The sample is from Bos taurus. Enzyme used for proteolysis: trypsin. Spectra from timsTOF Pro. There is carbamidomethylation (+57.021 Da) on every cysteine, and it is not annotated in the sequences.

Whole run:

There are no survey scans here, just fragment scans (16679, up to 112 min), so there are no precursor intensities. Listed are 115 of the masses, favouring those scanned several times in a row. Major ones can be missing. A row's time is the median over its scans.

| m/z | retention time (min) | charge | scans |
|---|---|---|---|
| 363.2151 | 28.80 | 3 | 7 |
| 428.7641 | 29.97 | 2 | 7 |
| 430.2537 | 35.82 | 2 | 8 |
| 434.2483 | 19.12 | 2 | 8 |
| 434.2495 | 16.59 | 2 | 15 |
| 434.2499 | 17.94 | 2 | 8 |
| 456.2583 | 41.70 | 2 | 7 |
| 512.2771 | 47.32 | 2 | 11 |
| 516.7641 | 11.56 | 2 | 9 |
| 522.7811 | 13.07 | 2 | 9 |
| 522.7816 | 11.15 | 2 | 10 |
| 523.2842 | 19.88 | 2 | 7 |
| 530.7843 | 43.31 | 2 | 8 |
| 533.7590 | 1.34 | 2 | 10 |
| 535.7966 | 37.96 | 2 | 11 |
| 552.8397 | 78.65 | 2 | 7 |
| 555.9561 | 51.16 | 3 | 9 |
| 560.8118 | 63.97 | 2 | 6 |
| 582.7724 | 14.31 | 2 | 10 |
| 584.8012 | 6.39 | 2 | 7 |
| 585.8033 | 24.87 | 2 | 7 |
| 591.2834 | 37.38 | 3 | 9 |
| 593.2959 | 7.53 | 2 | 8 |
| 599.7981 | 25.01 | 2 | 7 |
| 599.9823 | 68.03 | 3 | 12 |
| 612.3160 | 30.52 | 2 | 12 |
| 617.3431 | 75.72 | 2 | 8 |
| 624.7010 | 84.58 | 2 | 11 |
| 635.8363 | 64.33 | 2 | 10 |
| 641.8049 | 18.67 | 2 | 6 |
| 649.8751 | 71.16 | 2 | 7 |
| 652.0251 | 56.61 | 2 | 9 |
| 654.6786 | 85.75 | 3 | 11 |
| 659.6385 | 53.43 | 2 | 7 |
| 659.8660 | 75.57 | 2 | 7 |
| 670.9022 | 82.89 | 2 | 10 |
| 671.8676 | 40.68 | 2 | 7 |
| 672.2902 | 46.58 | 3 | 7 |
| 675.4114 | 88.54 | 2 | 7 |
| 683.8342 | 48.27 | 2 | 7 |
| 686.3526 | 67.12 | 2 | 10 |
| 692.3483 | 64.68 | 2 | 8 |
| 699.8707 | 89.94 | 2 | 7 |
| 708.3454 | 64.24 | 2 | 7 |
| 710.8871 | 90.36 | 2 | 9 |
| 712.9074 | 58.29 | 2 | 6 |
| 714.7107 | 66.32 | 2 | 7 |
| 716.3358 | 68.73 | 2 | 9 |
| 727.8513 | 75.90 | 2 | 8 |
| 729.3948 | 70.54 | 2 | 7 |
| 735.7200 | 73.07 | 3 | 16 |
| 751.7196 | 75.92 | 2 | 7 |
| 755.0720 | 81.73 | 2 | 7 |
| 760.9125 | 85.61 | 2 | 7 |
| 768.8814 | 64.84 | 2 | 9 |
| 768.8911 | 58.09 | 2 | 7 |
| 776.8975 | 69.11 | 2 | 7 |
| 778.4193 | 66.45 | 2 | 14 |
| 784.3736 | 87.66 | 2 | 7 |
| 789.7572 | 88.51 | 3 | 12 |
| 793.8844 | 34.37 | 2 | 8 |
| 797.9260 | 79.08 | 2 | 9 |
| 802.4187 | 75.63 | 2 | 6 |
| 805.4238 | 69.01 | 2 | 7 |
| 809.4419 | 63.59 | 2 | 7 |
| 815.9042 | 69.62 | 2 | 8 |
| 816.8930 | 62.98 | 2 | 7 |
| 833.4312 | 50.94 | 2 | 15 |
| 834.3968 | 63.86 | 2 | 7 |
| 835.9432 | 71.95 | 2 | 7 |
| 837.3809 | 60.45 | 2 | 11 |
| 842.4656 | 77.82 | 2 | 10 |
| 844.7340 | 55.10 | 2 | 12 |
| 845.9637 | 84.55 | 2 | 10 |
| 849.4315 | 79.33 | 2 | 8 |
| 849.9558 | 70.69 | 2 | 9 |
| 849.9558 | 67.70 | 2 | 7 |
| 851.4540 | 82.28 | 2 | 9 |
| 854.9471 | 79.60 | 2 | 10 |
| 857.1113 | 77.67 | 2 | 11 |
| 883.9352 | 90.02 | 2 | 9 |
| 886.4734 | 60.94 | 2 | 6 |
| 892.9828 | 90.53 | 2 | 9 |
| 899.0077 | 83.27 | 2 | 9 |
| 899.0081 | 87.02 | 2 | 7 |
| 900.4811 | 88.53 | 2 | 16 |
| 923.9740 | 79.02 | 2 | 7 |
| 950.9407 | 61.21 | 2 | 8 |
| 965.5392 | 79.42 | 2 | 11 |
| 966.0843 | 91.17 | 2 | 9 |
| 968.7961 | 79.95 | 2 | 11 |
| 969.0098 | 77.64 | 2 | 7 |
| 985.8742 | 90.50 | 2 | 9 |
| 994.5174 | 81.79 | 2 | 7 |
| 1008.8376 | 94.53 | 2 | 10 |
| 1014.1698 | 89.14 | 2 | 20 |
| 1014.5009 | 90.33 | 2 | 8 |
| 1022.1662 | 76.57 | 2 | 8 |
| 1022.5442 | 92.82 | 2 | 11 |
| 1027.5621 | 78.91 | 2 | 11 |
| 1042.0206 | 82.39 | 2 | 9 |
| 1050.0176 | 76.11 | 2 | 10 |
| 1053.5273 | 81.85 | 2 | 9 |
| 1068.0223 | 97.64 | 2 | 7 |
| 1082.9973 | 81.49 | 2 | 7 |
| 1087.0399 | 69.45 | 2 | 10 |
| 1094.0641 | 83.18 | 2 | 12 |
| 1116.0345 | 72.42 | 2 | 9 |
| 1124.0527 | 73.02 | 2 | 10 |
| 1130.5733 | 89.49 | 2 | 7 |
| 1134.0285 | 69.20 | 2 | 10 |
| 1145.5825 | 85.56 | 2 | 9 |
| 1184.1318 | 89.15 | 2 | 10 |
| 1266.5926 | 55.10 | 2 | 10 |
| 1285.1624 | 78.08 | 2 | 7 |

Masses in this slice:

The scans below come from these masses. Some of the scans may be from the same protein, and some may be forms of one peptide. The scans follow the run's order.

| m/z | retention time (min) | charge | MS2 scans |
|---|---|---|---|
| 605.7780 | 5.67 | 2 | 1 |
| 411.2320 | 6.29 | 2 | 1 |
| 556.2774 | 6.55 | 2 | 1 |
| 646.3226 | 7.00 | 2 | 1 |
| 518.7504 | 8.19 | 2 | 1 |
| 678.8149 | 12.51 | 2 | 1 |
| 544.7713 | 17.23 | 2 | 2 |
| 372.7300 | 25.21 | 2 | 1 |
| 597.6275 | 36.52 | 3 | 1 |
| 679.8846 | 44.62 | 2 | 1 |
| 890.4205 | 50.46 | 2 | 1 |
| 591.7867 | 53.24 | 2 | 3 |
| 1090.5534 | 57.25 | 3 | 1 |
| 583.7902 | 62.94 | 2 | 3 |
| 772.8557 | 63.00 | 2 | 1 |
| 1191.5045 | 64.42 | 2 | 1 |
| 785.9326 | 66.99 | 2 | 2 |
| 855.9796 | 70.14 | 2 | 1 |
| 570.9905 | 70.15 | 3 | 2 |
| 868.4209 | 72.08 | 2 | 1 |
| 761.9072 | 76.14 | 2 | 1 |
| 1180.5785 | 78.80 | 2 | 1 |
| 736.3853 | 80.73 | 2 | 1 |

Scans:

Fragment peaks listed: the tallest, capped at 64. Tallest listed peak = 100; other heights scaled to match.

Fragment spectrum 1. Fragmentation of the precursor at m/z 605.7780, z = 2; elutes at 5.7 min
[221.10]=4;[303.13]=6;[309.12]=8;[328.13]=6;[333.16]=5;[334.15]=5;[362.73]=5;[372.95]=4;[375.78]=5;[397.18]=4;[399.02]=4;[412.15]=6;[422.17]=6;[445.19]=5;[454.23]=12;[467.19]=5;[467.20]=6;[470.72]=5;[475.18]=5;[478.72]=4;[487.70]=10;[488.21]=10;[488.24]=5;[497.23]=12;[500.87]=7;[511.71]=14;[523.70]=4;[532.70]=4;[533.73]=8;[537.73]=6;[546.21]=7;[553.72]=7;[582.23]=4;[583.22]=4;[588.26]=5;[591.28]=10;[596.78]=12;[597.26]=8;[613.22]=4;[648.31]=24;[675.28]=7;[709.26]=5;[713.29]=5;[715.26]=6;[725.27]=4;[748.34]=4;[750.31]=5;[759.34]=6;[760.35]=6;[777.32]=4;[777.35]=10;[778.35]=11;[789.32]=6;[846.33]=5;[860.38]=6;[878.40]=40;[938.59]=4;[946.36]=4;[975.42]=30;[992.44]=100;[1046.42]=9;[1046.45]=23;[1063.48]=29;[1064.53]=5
Explained peaks: y4 454.23; y5 +H 591.28; y6 +G 648.31; y7 +E 777.35; y8 +T 878.40; y9 +N 992.44; y10 +A 1063.48; b3 +FAN 333.16; y7-18 759.34; y8-18 860.38; y9-17 975.42; y9-17^2 488.21; y10-17 1046.45; b10-18 1046.42; precursor-18^2 596.78; precursor-17^2 597.26
Best match: FANTEGHSYGK - 99%
Protein: Cysteine--tRNA ligase, cytoplasmic (CARS1, A0AAF6DLF4)

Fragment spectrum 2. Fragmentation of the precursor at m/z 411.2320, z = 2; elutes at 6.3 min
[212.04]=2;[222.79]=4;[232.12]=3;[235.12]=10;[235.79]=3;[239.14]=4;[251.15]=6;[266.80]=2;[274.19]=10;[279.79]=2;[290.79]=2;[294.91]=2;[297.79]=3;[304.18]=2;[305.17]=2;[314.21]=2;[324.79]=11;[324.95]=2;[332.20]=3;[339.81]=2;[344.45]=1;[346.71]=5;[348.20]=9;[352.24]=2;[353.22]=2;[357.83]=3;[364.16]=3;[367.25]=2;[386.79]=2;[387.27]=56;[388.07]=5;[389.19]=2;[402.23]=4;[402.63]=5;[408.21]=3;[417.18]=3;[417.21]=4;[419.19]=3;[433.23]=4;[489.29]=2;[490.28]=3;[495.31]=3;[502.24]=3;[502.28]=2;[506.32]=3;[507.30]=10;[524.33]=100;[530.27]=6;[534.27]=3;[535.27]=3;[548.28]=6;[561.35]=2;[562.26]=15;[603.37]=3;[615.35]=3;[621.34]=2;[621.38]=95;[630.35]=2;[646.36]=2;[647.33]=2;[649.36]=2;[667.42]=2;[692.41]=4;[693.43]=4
Explained peaks: y2 +VR 274.19; y3 +L 387.27; y5 +AY 621.38; y6 +A 692.41; y6^2 346.71; b5 548.28; b6 +V 647.33; b4-18 417.18; b5-18 530.27; precursor-18^2 402.23
Best match: EAAYLVR - 75%
Protein: SH2 domain-containing adapter protein E (SHE, F1N7A7), if the peptide is right

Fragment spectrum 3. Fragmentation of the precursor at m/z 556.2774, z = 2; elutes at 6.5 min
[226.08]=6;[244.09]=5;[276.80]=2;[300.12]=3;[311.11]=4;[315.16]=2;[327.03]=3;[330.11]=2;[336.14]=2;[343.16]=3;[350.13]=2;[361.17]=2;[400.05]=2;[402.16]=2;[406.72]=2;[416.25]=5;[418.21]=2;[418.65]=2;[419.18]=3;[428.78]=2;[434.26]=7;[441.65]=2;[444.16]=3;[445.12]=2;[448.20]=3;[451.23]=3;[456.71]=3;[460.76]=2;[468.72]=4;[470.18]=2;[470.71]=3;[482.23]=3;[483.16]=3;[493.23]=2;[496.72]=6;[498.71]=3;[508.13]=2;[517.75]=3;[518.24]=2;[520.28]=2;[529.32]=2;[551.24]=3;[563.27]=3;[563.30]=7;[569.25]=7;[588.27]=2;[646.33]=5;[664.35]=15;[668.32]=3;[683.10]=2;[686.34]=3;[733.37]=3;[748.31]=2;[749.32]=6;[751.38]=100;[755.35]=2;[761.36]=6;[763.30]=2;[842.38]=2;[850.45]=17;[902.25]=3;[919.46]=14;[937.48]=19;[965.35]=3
Explained peaks: y6 664.35; y7 +S 751.38; y8 +V 850.45; y9 +S 937.48; b4 361.17; b5 +S 448.20; y6-18 646.33; y7-18 733.37; y9-18 919.46; b3-18 244.09; b4-18 343.16
Best match: SSSVSPSASFR - 55%
Protein: TLE family member 4, transcriptional corepressor (TLE4, A2VDR6), if the peptide is right

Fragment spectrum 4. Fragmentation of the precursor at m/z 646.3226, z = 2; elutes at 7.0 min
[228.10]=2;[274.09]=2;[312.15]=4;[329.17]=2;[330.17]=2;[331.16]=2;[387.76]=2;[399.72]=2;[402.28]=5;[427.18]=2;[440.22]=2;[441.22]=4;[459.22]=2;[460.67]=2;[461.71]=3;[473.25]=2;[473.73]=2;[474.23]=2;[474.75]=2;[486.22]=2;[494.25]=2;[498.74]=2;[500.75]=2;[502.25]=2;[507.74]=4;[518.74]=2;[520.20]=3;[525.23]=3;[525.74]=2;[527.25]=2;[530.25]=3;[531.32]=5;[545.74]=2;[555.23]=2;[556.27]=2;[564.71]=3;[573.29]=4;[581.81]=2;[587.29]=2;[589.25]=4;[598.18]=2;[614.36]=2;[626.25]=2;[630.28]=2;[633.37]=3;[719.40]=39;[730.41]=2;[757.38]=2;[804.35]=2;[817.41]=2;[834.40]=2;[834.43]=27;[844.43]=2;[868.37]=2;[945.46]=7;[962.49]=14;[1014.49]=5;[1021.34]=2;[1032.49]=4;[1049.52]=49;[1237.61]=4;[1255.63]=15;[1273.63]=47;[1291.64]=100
Explained peaks: y3 +RVK 402.28; y4 +E 531.32; y6 +ST 719.40; y7 +D 834.43; y8 +Q 962.49; y9 +S 1049.52; y10^2 +L 581.81; b3 +ELS 330.17; y5-18 614.36; y7-17 817.41; y8-17 945.46; y9-17 1032.49; y10-17^2 573.29; b3-18 312.15; b4-18 440.22; b5-18 555.23; precursor 1291.64
Best match: ELSQDSTERVK - 99%
Protein: Spermine synthase (SMS, Q3SZA5)

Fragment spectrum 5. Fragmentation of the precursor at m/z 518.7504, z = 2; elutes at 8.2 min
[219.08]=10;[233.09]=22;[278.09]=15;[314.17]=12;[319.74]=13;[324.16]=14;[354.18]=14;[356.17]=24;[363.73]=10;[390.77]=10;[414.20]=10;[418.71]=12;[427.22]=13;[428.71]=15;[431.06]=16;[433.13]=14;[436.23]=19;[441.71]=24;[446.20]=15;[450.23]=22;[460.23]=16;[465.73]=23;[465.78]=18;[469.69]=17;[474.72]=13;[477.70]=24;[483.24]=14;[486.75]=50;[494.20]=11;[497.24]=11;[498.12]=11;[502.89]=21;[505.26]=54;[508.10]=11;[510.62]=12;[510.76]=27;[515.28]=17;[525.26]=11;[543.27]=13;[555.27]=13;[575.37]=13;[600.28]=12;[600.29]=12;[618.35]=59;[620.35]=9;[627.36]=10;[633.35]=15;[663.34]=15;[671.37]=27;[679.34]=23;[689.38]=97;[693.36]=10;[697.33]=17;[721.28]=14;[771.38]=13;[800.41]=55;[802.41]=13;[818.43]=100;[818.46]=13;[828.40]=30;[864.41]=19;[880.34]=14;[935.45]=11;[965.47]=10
Explained peaks: y5 505.26; y6 +L 618.35; y7 +A 689.38; y8 +E 818.43; y9 +M(+15.99) 965.47; y9^2 483.24; b2 +AM(+15.99) 219.08; y7-18 671.37; y8-18 800.41; y9-17^2 474.72; precursor-64^2 486.75; int. EAL 314.17
Best match: AM(+15.99)EALASAEK - 99%
Protein: Ribosome binding protein 1 (RRBP1, F1MDC1)

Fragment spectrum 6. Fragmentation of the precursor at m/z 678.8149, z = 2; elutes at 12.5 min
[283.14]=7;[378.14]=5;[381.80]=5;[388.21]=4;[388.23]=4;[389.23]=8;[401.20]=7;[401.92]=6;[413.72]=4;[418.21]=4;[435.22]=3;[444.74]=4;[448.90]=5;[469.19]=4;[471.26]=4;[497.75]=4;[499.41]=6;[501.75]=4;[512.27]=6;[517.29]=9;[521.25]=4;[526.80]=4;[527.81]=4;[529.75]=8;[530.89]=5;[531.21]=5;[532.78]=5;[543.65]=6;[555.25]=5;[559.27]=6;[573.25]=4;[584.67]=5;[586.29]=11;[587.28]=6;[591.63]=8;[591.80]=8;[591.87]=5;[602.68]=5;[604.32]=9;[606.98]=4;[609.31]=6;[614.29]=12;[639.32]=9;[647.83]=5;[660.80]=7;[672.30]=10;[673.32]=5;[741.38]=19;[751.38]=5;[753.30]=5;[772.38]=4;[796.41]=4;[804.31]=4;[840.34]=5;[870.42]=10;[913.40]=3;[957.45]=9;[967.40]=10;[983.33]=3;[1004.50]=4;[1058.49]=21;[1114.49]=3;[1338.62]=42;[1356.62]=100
Explained peaks: y3 +ELK 389.23; y4 +Q 517.29; y5 +S 604.32; y6 +H 741.38; y7 +E 870.42; y9 +DE 1114.49; y10^2 +L 614.29; b6 753.30; b7 +S 840.34; b4-18 469.19
Best match: ELDEEHSQELK - 90%
Protein: non-specific serine/threonine protein kinase (SLK, G3X696)

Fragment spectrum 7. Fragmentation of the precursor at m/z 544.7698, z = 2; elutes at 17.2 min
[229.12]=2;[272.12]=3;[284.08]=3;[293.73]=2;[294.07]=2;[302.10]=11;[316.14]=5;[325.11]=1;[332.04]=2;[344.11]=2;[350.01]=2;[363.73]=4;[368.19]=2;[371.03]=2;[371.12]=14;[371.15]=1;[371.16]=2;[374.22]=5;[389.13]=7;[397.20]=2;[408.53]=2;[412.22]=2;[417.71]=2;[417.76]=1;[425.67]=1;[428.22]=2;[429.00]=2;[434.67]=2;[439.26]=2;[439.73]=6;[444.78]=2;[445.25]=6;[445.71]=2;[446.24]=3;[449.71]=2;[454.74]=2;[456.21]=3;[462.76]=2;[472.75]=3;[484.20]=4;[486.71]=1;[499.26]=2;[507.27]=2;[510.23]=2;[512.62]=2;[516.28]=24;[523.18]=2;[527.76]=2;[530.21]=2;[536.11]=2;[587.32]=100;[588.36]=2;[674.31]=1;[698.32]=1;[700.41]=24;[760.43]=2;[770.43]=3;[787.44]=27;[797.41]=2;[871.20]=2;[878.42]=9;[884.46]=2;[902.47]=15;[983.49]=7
Explained peaks: y3 +QAR 374.22; y4 +A 445.25; y5 +A 516.28; y6 +A 587.32; y7 +I 700.41; y8 +S 787.44; y9 +D 902.47; b3 +DAD 302.10; b4 +S 389.13; y4-17 428.22; y5-17 499.26; y8-17 770.43; y9-18 884.46; b3-18 284.08; b4-18 371.12; b5-18 484.20
Best match: DADSIAAAQAR - 99%
Protein: Hydroxysteroid (17-beta) dehydrogenase 1 (HSD17B1, Q1JQD0)

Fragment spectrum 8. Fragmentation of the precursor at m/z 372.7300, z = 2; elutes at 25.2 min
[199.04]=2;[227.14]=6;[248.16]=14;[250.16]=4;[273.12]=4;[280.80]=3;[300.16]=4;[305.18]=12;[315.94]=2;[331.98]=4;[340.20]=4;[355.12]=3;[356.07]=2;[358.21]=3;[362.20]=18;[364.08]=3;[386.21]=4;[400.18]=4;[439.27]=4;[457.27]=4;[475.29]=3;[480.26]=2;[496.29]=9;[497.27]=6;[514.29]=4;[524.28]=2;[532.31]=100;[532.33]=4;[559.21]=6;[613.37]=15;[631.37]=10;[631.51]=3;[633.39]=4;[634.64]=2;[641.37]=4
Explained peaks: y2 +TK 248.16; y3 +G 305.18; y5 +QV 532.31; y6 +V 631.37; y5-18 514.29; y6-18 613.37
Best match: LVQVGTK - 80%
Protein: Solute carrier family 39 member 2 (SLC39A2, E1BEU4), if the peptide is right

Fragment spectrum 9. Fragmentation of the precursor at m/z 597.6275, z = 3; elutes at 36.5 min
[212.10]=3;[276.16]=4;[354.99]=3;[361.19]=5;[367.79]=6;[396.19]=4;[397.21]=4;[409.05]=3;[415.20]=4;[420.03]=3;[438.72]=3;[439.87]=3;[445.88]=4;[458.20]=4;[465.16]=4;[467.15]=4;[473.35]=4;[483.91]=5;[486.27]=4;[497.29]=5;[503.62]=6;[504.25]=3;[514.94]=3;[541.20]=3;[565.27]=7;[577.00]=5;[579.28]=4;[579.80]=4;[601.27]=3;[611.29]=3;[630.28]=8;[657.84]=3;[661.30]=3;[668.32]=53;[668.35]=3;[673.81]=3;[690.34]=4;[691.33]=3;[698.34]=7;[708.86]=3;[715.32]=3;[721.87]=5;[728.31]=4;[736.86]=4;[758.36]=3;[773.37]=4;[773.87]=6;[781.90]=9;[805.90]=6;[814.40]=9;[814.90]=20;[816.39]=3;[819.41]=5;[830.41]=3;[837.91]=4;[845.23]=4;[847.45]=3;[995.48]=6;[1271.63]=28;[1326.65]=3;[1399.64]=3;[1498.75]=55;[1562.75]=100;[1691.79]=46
Explained peaks: y2 +TR 276.16; y6 690.34; y10^2 611.29; y12^2 +GG 668.32; y15 +GGL 1562.75; y16 +E 1691.79; b9 830.41; b15^2 758.36; y4-18 486.27; y12-64 1271.63; y15-64 1498.75; y15-17^2 773.37; y16-17^2 837.91; y15-17^2 13C 773.87
Best match: VEGGLGGM(+15.99)LDRADVETR - 90%
Protein: Hydroxysteroid (17-beta) dehydrogenase 1 (HSD17B1, Q1JQD0)

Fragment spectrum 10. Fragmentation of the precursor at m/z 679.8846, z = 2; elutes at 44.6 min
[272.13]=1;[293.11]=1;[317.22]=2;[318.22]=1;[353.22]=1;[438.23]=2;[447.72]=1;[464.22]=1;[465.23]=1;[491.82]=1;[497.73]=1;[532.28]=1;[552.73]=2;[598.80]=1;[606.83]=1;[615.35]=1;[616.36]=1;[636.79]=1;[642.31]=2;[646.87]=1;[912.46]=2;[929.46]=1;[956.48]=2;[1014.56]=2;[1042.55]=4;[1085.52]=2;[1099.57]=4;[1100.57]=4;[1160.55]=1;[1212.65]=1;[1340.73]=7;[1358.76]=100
Explained peaks: y3 +GLK 317.22; y11^2 615.35; b5 642.31; b8 +ISS 929.46; b8^2 465.23; b9 +I 1042.55; b10 +G 1099.57; b11 +L 1212.65; b11^2 606.83; a9 1014.56; precursor 1358.76; b10 13C 1100.57
Best match: EQLRDISSIGLK - 90%
Protein: Cullin-associated NEDD8-dissociated protein 1 (CAND1, A7MBJ5)

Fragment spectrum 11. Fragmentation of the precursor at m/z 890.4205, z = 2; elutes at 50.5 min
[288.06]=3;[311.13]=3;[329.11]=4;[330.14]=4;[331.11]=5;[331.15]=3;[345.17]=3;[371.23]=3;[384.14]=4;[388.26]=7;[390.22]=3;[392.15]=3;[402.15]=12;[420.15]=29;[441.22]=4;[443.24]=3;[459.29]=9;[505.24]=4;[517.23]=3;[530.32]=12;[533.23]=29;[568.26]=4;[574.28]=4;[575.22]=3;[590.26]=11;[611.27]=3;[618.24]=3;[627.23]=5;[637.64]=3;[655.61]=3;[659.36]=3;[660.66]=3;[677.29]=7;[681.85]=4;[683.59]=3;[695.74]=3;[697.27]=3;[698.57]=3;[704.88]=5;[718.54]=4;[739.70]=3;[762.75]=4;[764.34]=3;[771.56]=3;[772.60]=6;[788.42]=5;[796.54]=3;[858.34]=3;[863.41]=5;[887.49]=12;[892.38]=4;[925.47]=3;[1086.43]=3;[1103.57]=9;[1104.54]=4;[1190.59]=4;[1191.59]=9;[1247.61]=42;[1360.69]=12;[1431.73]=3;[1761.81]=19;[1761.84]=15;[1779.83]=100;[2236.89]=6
Explained peaks: y4 459.29; y5 +A 530.32; y6 +E 659.36; y7 +E 788.42; y8 +V 887.49; y10 +SE 1103.57; y11 +S 1190.59; y12 +G 1247.61; y13 +L 1360.69; y14 +A 1431.73; b4 420.15; b5 +L 533.23; b6 +G 590.26; b7 +S 677.29; y3-17 371.23; b3-18 331.11; b4-18 402.15; a5 505.24; precursor 1779.83; int. LGSS 345.17
Best match: CTSALGSSEVEEAAQLK - 99%
Protein: Ribosome binding protein 1 (RRBP1, F1MDC1)

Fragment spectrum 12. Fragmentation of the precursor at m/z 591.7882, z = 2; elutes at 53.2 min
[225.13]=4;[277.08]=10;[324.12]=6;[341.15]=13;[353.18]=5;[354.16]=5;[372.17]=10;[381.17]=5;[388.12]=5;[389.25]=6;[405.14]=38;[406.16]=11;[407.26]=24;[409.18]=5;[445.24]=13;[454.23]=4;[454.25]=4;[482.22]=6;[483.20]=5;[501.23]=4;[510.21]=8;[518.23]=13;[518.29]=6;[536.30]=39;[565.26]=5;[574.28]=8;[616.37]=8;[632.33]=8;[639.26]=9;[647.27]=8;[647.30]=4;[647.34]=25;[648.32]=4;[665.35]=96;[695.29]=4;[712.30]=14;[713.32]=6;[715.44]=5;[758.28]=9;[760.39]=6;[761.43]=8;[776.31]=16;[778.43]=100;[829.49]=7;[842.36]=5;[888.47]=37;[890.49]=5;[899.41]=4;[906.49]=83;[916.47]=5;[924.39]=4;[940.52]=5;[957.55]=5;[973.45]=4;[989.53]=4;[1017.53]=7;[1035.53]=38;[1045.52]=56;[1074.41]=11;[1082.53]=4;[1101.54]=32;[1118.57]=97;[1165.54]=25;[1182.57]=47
Explained peaks: y3 +FLK 407.26; y4 +E 536.30; y5 +E 665.35; y6 +L 778.43; y7 +Q 906.49; y8 +E 1035.53; b3 +M(+15.99)EQ 405.14; b4 +L 518.23; b5 +E 647.27; b6 +E 776.31; y3-18 389.25; y4-18 518.29; y5-18 647.34; y5-17 648.32; y7-17^2 445.24; y8-18 1017.53; b3-64 341.15; b4-64 454.23; precursor 1182.57; int. LEE-18 354.16; int. LEE 372.17; int. EEF 406.16
Best match: M(+15.99)EQLEEFLK - 99%
Protein: Oocyte-expressed protein homolog (OOEP, A0JNQ6)

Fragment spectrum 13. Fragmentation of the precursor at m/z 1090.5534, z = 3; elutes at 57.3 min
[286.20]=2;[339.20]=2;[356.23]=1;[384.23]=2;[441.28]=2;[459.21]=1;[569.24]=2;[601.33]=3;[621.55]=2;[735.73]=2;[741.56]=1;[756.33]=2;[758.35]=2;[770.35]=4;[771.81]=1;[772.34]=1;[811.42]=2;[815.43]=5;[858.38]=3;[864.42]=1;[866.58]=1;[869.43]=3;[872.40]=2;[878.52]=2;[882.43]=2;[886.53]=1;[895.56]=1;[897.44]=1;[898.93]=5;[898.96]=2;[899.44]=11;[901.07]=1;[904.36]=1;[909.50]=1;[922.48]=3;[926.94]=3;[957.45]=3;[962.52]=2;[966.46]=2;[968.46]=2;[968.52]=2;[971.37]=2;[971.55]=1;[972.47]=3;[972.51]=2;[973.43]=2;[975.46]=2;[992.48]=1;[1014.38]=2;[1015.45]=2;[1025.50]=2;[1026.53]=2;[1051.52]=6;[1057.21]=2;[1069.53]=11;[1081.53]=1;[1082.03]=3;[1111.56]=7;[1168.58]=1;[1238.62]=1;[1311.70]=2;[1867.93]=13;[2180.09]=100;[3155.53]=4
Explained peaks: none
Best match: none found

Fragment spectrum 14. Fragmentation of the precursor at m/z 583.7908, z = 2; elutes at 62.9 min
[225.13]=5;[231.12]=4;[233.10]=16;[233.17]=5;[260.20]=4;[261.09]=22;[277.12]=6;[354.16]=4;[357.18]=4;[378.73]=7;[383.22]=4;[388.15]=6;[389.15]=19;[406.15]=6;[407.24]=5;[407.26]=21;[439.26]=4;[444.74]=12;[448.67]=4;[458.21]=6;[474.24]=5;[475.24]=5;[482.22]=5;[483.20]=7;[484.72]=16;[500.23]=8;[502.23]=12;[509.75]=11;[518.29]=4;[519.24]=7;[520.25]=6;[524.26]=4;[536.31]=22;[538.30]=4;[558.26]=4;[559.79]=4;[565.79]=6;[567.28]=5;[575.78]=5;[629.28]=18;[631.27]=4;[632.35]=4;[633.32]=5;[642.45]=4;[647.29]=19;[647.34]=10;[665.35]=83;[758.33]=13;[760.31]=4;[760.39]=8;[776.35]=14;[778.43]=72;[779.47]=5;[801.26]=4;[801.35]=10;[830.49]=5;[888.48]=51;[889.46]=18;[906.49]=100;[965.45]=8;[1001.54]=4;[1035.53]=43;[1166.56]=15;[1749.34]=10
Against scan 12, this peptide measures about 15.99 Da lighter. Recurring here: that scan's y3, y4, y5, y6, y7 and y8. Shifted by that mass: that scan's b3 to 389.15, b4 to 502.23, b5 to 631.27, b6 to 760.31.
Explained peaks: y2 +LK 260.20; y3 +F 407.26; y4 +E 536.31; y5 +E 665.35; y6 +L 778.43; y7 +Q 906.49; y8 +E 1035.53; b2 +ME 261.09; b3 +Q 389.15; b4 +L 502.23; b5 +E 631.27; b6 +E 760.31; y4-18 518.29; y5-18 647.34; y7-18 888.48; y7-17 889.46; y7-18^2 444.74; y8-17^2 509.75; a2 233.10; a4 474.24; int. EF 277.12; int. EQLE 500.23
Best match: MEQLEEFLK - 99%
Protein: Oocyte-expressed protein homolog (OOEP, A0JNQ6)

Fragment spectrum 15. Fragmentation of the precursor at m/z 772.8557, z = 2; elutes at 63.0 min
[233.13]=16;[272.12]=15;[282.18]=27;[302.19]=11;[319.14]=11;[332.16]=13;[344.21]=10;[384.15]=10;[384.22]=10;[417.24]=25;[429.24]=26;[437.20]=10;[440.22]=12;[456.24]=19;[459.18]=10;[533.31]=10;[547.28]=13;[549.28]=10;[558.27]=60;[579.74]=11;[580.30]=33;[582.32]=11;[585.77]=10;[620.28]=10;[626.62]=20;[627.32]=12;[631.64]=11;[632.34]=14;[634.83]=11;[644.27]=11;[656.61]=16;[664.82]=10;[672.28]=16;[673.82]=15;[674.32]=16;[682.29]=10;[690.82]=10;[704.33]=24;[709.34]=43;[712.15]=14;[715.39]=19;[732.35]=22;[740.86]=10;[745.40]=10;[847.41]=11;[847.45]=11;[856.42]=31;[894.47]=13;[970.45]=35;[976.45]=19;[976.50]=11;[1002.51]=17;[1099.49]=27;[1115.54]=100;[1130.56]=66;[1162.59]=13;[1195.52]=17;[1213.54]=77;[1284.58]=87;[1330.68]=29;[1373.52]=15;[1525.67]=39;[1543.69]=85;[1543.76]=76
Explained peaks: y4 580.30; y5 +E 709.34; y6 +F 856.42; y7 +N 970.45; y8 +E 1099.49; y9 +N 1213.54; y10 +A 1284.58; b3 +M(+15.99)LA 332.16; y9-18 1195.52; y11-17^2 690.82; a2 233.13
Best match: M(+15.99)LANENFEEYLR - 99%
Protein: Retinol-binding protein 1 (RBP1, P02694)

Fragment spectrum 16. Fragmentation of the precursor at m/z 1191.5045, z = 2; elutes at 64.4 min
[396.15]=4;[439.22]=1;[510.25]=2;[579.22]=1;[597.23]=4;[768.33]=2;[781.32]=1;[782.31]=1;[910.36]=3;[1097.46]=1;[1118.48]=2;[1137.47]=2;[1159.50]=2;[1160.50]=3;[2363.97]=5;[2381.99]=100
Explained peaks: y3 +YEK 439.22; y4 +A 510.25; y6 +EE 768.33; b3 +M(+15.99)TF 396.15; b5 +SN 597.23; b7 +PS 781.32; b8 +E 910.36; y9-18 1097.46; b5-18 579.22
Best match: M(+15.99)TFSNPSELDELM(+15.99)SEEAYEK - 90%
Protein: Glycine cleavage system H protein, mitochondrial (GCSH, P20821)

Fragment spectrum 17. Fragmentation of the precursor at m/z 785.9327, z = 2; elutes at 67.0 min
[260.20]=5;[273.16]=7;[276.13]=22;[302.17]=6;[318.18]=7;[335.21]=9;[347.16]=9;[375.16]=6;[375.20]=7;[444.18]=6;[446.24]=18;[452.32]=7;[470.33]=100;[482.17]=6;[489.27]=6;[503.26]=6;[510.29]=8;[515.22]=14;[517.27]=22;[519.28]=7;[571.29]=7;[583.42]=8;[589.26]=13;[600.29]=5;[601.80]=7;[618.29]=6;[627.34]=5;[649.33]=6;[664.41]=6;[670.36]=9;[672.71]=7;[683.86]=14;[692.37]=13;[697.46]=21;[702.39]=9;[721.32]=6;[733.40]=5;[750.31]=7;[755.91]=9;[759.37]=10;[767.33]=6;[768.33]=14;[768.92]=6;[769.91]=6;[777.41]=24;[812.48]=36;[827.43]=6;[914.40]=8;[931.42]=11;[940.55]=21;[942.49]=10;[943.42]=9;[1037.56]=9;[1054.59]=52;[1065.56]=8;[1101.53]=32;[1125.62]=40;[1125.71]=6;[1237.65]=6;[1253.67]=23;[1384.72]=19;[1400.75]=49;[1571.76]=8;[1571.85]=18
Explained peaks: y2 +LK 260.20; y4 +PI 470.33; y5 +L 583.42; y6 +N 697.46; y7 +D 812.48; y8 +Q 940.55; y9 +N 1054.59; y10 +A 1125.62; y11 +Q 1253.67; y11^2 627.34; y12 +F 1400.75; b3 +AVF 318.18; b4 +Q 446.24; b5 +A 517.27; b7 +NQ 759.37; b10 +DNL 1101.53; y4-18 452.32; y9-17 1037.56; y9-17^2 519.28; y12-17^2 692.37; precursor-17^2 777.41; int. FQ 276.13; int. VFQ 375.20
Best match: AVFQANQDNLPILK - 99%
Protein: Sodium/potassium-transporting ATPase subunit alpha-1 (ATP1A1, Q08DA1)

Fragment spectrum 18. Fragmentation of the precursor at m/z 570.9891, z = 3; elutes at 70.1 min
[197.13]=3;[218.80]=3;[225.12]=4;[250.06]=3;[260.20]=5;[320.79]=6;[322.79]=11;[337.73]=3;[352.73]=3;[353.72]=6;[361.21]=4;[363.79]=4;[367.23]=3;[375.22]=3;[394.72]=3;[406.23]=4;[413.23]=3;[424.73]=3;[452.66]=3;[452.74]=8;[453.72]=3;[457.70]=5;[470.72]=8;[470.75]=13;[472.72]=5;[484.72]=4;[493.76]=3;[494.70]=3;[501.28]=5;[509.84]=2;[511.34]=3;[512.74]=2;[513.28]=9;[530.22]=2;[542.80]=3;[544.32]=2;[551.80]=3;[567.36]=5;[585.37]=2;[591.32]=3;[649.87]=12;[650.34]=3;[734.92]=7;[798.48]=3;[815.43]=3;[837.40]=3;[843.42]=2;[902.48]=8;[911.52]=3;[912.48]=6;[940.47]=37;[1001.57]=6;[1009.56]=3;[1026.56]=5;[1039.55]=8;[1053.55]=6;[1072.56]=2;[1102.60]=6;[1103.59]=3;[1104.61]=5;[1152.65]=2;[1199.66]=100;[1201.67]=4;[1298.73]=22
Explained peaks: y2 +LK 260.20; y7 902.48; y8 +V 1001.57; y8^2 501.28; y9 +T 1102.60; y9^2 551.80; y10 +P 1199.66; y11 +V 1298.73; y11^2 649.87; y13^2 +GI 734.92; b4 413.23; y9-18^2 542.80; y10-18^2 591.32; b2-18 225.12; int. GIVP 367.23; int. RDEE 530.22; int. PTVIR 567.36
Best match: ELGIVPTVIRDEELK - 99%
Protein: Probable aminopeptidase NPEPL1 (NPEPL1, A0AAF6DME4)

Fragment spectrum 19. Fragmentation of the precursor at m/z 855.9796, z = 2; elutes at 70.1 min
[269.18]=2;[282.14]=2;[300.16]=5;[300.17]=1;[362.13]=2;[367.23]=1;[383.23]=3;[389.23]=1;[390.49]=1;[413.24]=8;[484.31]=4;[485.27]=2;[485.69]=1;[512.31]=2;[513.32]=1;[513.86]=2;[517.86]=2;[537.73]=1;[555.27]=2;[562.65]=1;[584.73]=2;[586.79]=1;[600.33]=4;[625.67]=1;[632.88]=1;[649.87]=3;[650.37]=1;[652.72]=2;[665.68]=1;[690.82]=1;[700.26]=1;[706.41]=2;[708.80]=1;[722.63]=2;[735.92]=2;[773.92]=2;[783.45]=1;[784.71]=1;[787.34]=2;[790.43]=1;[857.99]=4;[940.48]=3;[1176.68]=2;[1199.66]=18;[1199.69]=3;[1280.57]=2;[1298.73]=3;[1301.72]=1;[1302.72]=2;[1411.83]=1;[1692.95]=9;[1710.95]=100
Same neutral mass as scan 18, in a different charge state and at about the same time. Shared peaks include scan 18's b4, y10, y11 and y11^2.
Explained peaks: y3 +ELK 389.23; y10 1199.66; y10^2 600.33; y11 +V 1298.73; y11^2 649.87; y12 +I 1411.83; y12^2 706.41; b3 +ELG 300.16; b4 +I 413.24; b5 +V 512.31; b3-18 282.14; b11-17 1176.68; b14-18^2 773.92; a5 484.31; precursor 1710.95; int. GIVP 367.23
Best match: ELGIVPTVIRDEELK - 90%
Protein: Probable aminopeptidase NPEPL1 (NPEPL1, A0AAF6DME4)

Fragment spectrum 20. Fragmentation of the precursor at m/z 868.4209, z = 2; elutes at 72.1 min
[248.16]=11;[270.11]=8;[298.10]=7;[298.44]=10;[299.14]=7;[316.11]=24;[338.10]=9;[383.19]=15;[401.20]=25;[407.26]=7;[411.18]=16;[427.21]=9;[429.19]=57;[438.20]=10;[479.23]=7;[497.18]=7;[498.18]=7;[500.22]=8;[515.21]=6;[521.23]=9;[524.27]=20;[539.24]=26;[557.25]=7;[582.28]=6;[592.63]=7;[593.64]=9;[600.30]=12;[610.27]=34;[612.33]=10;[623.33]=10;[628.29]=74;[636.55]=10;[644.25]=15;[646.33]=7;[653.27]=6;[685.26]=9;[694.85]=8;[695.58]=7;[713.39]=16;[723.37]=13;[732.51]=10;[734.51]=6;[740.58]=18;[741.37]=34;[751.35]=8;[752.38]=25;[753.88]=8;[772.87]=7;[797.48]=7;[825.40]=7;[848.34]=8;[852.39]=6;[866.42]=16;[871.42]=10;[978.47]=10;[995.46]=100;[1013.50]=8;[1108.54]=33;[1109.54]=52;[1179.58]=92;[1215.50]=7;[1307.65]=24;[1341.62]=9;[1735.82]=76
Explained peaks: y2 +TK 248.16; y4 +EF 524.27; y5 +V 623.33; y6 +E 752.38; y7 +N 866.42; y8 +E 995.46; y9 +I 1108.54; y10 +A 1179.58; y11 +Q 1307.65; b3 +EAD 316.11; b4 +I 429.19; b5 +Q 557.25; b6 +A 628.29; b7 +I 741.37; b12 1341.62; b3-18 298.10; b4-18 411.18; b5-18 539.24; b6-18 610.27; b7-18 723.37; b8-18 852.39; a4 401.20; a6 600.30; precursor 1735.82
Best match: EADIQAIENEVEFTK - 99%
Protein: non-specific serine/threonine protein kinase (SLK, G3X696)

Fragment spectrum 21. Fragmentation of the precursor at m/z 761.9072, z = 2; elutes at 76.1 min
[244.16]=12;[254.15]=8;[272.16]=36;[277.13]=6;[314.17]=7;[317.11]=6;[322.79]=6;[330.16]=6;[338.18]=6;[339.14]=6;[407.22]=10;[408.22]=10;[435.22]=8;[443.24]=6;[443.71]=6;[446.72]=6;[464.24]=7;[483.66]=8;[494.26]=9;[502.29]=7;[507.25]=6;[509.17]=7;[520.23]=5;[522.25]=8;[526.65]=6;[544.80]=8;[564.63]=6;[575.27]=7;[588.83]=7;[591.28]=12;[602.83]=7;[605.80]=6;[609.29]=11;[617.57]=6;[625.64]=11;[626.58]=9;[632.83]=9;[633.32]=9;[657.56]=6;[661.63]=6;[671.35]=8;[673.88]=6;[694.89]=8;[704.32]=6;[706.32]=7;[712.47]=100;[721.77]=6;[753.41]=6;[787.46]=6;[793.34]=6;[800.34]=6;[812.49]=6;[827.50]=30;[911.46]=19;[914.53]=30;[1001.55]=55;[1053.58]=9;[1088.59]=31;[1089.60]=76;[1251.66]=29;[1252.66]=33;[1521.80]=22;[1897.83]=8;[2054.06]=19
Explained peaks: y6 712.47; y7 +D 827.50; y8 +S 914.53; y9 +S 1001.55; y10 +S 1088.59; y10^2 544.80; y11 +Y 1251.66; b3 +SAL 272.16; b4 +Y 435.22; b5 +S 522.25; b6 +S 609.29; b6-18 591.28; b8-18 793.34; a5 494.26; y11 13C 1252.66
Best match: SALYSSSDPLTLLR - 90%
Protein: Sulfhydryl oxidase (QSOX1, F1MM32)

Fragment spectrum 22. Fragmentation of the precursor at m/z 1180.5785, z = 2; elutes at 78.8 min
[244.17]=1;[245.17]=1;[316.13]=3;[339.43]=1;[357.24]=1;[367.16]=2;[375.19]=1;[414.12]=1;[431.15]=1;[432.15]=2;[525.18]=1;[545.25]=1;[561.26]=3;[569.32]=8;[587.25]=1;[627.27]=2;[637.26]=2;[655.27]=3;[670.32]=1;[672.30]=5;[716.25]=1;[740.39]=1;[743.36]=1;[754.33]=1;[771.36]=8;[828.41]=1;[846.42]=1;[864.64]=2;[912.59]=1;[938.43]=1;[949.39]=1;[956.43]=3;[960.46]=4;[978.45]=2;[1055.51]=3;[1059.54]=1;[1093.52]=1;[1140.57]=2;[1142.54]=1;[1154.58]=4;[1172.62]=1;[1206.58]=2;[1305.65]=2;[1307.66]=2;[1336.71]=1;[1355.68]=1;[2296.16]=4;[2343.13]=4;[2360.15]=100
Explained peaks: y2 +PK 244.17; y3 +L 357.24; y5 +PD 569.32; y7 +YN 846.42; y8 +N 960.46; y9 +V 1059.54; y10 +M(+15.99) 1206.58; y11 +V 1305.65; b2 +WE 316.13; b3 +D 431.15; b5 +LQ 672.30; b6 +V 771.36; b9 +GQV 1055.51; b10 +V 1154.58; b5-17 655.27; b6-17 754.33; b8-18 938.43; a6 743.36; precursor 2360.15
Best match: WEDLQVGQVVM(+15.99)VNYNPDLPK - 99%
Protein: E3 ubiquitin-protein ligase UHRF1 (UHRF1, A7E320)

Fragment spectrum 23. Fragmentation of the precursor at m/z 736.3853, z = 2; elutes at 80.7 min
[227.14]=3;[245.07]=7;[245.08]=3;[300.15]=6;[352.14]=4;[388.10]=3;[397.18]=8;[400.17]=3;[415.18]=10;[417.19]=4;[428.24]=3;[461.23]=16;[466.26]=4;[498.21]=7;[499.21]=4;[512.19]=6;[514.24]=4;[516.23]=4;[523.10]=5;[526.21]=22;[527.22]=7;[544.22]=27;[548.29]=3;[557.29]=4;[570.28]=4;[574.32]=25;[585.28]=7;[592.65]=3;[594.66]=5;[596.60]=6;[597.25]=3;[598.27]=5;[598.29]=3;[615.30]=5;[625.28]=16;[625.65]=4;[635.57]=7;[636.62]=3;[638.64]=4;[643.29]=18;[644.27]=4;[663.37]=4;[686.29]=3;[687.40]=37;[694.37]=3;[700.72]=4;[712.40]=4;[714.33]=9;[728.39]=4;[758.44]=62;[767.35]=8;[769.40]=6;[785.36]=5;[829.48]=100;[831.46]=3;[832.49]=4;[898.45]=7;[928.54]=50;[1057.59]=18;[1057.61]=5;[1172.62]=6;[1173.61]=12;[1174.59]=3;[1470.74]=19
Explained peaks: y4 461.23; y5 +I 574.32; y6 +I 687.40; y7 +A 758.44; y8 +A 829.48; y9 +V 928.54; y10 +E 1057.59; b3 +EGL 300.15; b4 +D 415.18; b5 +E 544.22; b6 +V 643.29; b7 +A 714.33; b8 +A 785.36; b9 +I 898.45; y5-17 557.29; b6-18 625.28; b8-18 767.35; a6 615.30; int. DE 245.07
Best match: EGLDEVAAIINEAK - 99%
Protein: Cytoskeleton-associated protein 5 (CKAP5, A0AAA9T894)

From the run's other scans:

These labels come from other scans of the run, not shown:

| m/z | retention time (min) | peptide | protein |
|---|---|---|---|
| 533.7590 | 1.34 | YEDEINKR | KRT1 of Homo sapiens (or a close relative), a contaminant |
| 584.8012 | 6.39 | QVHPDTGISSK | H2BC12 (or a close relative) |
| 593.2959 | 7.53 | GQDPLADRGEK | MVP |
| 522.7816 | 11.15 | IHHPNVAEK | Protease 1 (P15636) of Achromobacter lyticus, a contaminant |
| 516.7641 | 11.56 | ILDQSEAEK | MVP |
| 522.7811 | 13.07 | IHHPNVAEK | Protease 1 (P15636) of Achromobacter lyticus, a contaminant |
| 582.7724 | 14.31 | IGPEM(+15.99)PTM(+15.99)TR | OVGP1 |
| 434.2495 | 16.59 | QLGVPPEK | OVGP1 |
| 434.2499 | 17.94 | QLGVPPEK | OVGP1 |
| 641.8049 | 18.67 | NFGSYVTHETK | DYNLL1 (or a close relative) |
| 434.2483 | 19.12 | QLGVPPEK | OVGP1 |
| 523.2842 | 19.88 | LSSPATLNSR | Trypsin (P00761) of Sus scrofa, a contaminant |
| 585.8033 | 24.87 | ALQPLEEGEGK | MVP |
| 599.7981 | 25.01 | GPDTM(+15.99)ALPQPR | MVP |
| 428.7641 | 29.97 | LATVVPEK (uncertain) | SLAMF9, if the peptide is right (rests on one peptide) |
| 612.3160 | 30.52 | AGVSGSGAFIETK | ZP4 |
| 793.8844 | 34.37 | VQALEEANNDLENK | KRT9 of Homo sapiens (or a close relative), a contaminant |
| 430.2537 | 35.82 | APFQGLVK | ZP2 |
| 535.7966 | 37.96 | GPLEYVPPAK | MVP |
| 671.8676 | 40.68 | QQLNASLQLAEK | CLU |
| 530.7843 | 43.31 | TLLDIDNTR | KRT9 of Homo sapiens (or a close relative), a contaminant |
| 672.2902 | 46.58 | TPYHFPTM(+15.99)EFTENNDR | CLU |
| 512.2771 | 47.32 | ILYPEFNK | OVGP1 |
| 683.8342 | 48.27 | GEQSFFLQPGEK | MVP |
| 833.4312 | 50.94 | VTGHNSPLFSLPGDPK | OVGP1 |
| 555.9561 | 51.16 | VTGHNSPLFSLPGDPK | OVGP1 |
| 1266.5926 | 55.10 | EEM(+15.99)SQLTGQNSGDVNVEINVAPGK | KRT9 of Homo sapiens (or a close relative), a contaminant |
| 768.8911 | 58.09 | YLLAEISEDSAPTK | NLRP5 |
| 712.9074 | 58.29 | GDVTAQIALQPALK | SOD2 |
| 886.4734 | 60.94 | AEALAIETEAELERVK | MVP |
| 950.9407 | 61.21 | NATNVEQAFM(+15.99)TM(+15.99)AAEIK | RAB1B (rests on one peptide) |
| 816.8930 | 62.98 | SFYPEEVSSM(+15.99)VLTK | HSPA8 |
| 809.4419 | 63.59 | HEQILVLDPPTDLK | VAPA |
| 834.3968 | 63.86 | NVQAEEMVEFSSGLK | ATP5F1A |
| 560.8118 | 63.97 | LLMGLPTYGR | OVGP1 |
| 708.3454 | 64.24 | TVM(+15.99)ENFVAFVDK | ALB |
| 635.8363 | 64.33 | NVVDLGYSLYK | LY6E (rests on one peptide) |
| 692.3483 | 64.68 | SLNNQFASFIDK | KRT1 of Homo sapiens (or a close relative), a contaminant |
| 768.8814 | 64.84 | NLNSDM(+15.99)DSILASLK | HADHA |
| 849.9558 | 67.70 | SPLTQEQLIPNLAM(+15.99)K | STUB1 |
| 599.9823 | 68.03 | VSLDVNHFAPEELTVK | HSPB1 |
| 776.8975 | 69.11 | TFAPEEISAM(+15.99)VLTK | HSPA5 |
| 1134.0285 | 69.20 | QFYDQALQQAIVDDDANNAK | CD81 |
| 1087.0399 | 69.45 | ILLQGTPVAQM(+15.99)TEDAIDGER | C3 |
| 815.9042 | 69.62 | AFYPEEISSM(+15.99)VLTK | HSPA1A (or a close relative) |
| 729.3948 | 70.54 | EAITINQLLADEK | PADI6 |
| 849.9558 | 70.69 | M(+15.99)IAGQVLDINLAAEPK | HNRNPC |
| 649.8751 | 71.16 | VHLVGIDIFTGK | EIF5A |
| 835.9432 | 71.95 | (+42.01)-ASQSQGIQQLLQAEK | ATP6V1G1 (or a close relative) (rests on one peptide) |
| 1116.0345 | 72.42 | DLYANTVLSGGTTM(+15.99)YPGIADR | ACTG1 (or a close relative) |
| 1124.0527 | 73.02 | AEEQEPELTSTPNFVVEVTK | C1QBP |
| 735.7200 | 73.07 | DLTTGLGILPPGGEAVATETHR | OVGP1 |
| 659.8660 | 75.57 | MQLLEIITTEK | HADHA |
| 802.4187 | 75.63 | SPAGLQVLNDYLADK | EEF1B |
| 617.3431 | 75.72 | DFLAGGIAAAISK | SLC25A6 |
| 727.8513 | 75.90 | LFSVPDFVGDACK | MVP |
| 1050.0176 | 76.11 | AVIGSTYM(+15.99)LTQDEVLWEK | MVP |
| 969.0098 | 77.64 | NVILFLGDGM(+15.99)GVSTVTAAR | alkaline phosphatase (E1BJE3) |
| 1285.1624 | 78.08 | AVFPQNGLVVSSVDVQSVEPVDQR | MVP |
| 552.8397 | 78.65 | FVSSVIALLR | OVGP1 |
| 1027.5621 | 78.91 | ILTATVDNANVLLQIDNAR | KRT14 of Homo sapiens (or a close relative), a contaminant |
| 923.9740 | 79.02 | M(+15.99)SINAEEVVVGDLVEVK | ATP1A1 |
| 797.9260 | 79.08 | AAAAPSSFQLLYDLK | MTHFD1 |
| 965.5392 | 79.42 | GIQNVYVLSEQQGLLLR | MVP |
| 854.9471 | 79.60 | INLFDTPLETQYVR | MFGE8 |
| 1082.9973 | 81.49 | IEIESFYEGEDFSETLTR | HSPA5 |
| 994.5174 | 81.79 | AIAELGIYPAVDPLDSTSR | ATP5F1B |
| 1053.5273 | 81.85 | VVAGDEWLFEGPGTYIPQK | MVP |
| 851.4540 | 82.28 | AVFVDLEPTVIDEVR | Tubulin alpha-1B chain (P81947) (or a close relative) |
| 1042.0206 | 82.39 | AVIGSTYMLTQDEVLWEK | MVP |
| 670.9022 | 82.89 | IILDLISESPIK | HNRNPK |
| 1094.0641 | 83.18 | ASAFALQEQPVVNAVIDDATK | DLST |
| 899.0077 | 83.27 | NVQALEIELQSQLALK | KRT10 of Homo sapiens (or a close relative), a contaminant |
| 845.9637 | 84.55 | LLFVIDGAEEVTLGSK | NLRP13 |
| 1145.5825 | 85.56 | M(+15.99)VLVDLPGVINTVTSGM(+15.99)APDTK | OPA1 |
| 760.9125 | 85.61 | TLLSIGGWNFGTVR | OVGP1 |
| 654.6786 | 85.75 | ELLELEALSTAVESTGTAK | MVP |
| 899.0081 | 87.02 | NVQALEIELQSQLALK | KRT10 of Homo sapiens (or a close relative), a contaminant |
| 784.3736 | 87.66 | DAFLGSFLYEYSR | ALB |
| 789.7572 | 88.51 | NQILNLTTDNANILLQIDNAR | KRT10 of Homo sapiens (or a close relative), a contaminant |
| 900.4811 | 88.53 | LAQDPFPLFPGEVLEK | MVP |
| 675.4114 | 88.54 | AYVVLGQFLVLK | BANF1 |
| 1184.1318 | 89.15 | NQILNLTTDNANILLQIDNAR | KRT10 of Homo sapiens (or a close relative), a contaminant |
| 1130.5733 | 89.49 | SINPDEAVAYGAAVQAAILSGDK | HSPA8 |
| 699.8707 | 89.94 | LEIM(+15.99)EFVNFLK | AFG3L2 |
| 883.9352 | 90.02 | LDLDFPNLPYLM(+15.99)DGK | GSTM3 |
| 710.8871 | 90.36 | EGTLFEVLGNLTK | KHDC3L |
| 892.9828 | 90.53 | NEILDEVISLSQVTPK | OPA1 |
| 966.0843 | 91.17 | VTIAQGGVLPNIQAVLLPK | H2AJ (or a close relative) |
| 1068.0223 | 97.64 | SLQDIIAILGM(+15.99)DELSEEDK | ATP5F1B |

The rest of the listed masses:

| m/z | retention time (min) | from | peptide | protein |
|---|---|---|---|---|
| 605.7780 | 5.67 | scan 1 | FANTEGHSYGK | CARS1 |
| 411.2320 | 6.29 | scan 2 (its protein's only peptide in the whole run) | EAAYLVR (uncertain) | SHE, if the peptide is right (rests on one peptide) |
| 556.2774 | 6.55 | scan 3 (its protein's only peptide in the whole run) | SSSVSPSASFR (uncertain) | TLE4, if the peptide is right (rests on one peptide) |
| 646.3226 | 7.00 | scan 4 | ELSQDSTERVK | SMS |
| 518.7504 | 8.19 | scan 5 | AM(+15.99)EALASAEK | RRBP1 |
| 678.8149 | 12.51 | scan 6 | ELDEEHSQELK | SLK |
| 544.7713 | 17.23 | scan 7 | DADSIAAAQAR | HSD17B1 |
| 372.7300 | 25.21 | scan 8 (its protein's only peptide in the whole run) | LVQVGTK (uncertain) | SLC39A2, if the peptide is right (rests on one peptide) |
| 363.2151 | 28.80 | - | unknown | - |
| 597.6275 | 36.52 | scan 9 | VEGGLGGM(+15.99)LDRADVETR | HSD17B1 |
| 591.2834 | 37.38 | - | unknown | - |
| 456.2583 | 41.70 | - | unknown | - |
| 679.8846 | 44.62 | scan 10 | EQLRDISSIGLK | CAND1 |
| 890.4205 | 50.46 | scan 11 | CTSALGSSEVEEAAQLK | RRBP1 |
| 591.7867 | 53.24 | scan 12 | M(+15.99)EQLEEFLK | OOEP |
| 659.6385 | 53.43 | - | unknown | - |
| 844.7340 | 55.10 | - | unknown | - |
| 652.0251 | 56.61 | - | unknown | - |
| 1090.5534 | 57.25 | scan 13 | unknown | - |
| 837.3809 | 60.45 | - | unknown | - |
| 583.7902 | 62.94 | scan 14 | MEQLEEFLK | OOEP |
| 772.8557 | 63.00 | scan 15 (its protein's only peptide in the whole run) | M(+15.99)LANENFEEYLR | RBP1 (rests on one peptide) |
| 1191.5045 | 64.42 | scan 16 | M(+15.99)TFSNPSELDELM(+15.99)SEEAYEK | GCSH |
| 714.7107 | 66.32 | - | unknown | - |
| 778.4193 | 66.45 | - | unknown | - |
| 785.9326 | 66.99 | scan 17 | AVFQANQDNLPILK | ATP1A1 |
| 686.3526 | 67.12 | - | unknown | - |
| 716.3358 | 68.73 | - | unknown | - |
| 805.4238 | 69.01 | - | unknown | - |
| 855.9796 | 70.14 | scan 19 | ELGIVPTVIRDEELK | NPEPL1 |
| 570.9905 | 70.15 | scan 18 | ELGIVPTVIRDEELK | NPEPL1 |
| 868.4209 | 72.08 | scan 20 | EADIQAIENEVEFTK | SLK |
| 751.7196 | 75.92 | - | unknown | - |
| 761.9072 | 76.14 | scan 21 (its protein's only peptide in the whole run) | SALYSSSDPLTLLR | QSOX1 (rests on one peptide) |
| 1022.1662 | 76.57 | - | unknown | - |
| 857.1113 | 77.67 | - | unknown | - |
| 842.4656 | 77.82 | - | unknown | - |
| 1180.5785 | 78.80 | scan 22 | WEDLQVGQVVM(+15.99)VNYNPDLPK | UHRF1 |
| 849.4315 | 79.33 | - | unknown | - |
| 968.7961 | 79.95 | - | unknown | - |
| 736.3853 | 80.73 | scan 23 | EGLDEVAAIINEAK | CKAP5 |
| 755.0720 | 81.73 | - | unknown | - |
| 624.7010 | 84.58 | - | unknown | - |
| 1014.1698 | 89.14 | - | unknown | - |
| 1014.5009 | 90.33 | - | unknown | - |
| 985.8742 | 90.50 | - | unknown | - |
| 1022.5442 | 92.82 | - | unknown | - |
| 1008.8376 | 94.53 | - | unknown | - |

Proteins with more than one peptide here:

- Scans 5 and 11: 2 peptides of Ribosome binding protein 1 (RRBP1, F1MDC1). These scans cover residues 1176-1185 and 1476-1492 of its 1551 residues.
- Scans 6 and 20: 2 peptides of non-specific serine/threonine protein kinase (SLK, G3X696). These scans cover residues 511-525 and 1171-1181 of its 1240 residues.
- Scans 7 and 9: 2 peptides of Hydroxysteroid (17-beta) dehydrogenase 1 (HSD17B1, Q1JQD0). These scans cover residues 69-79 and 197-213 of its 317 residues.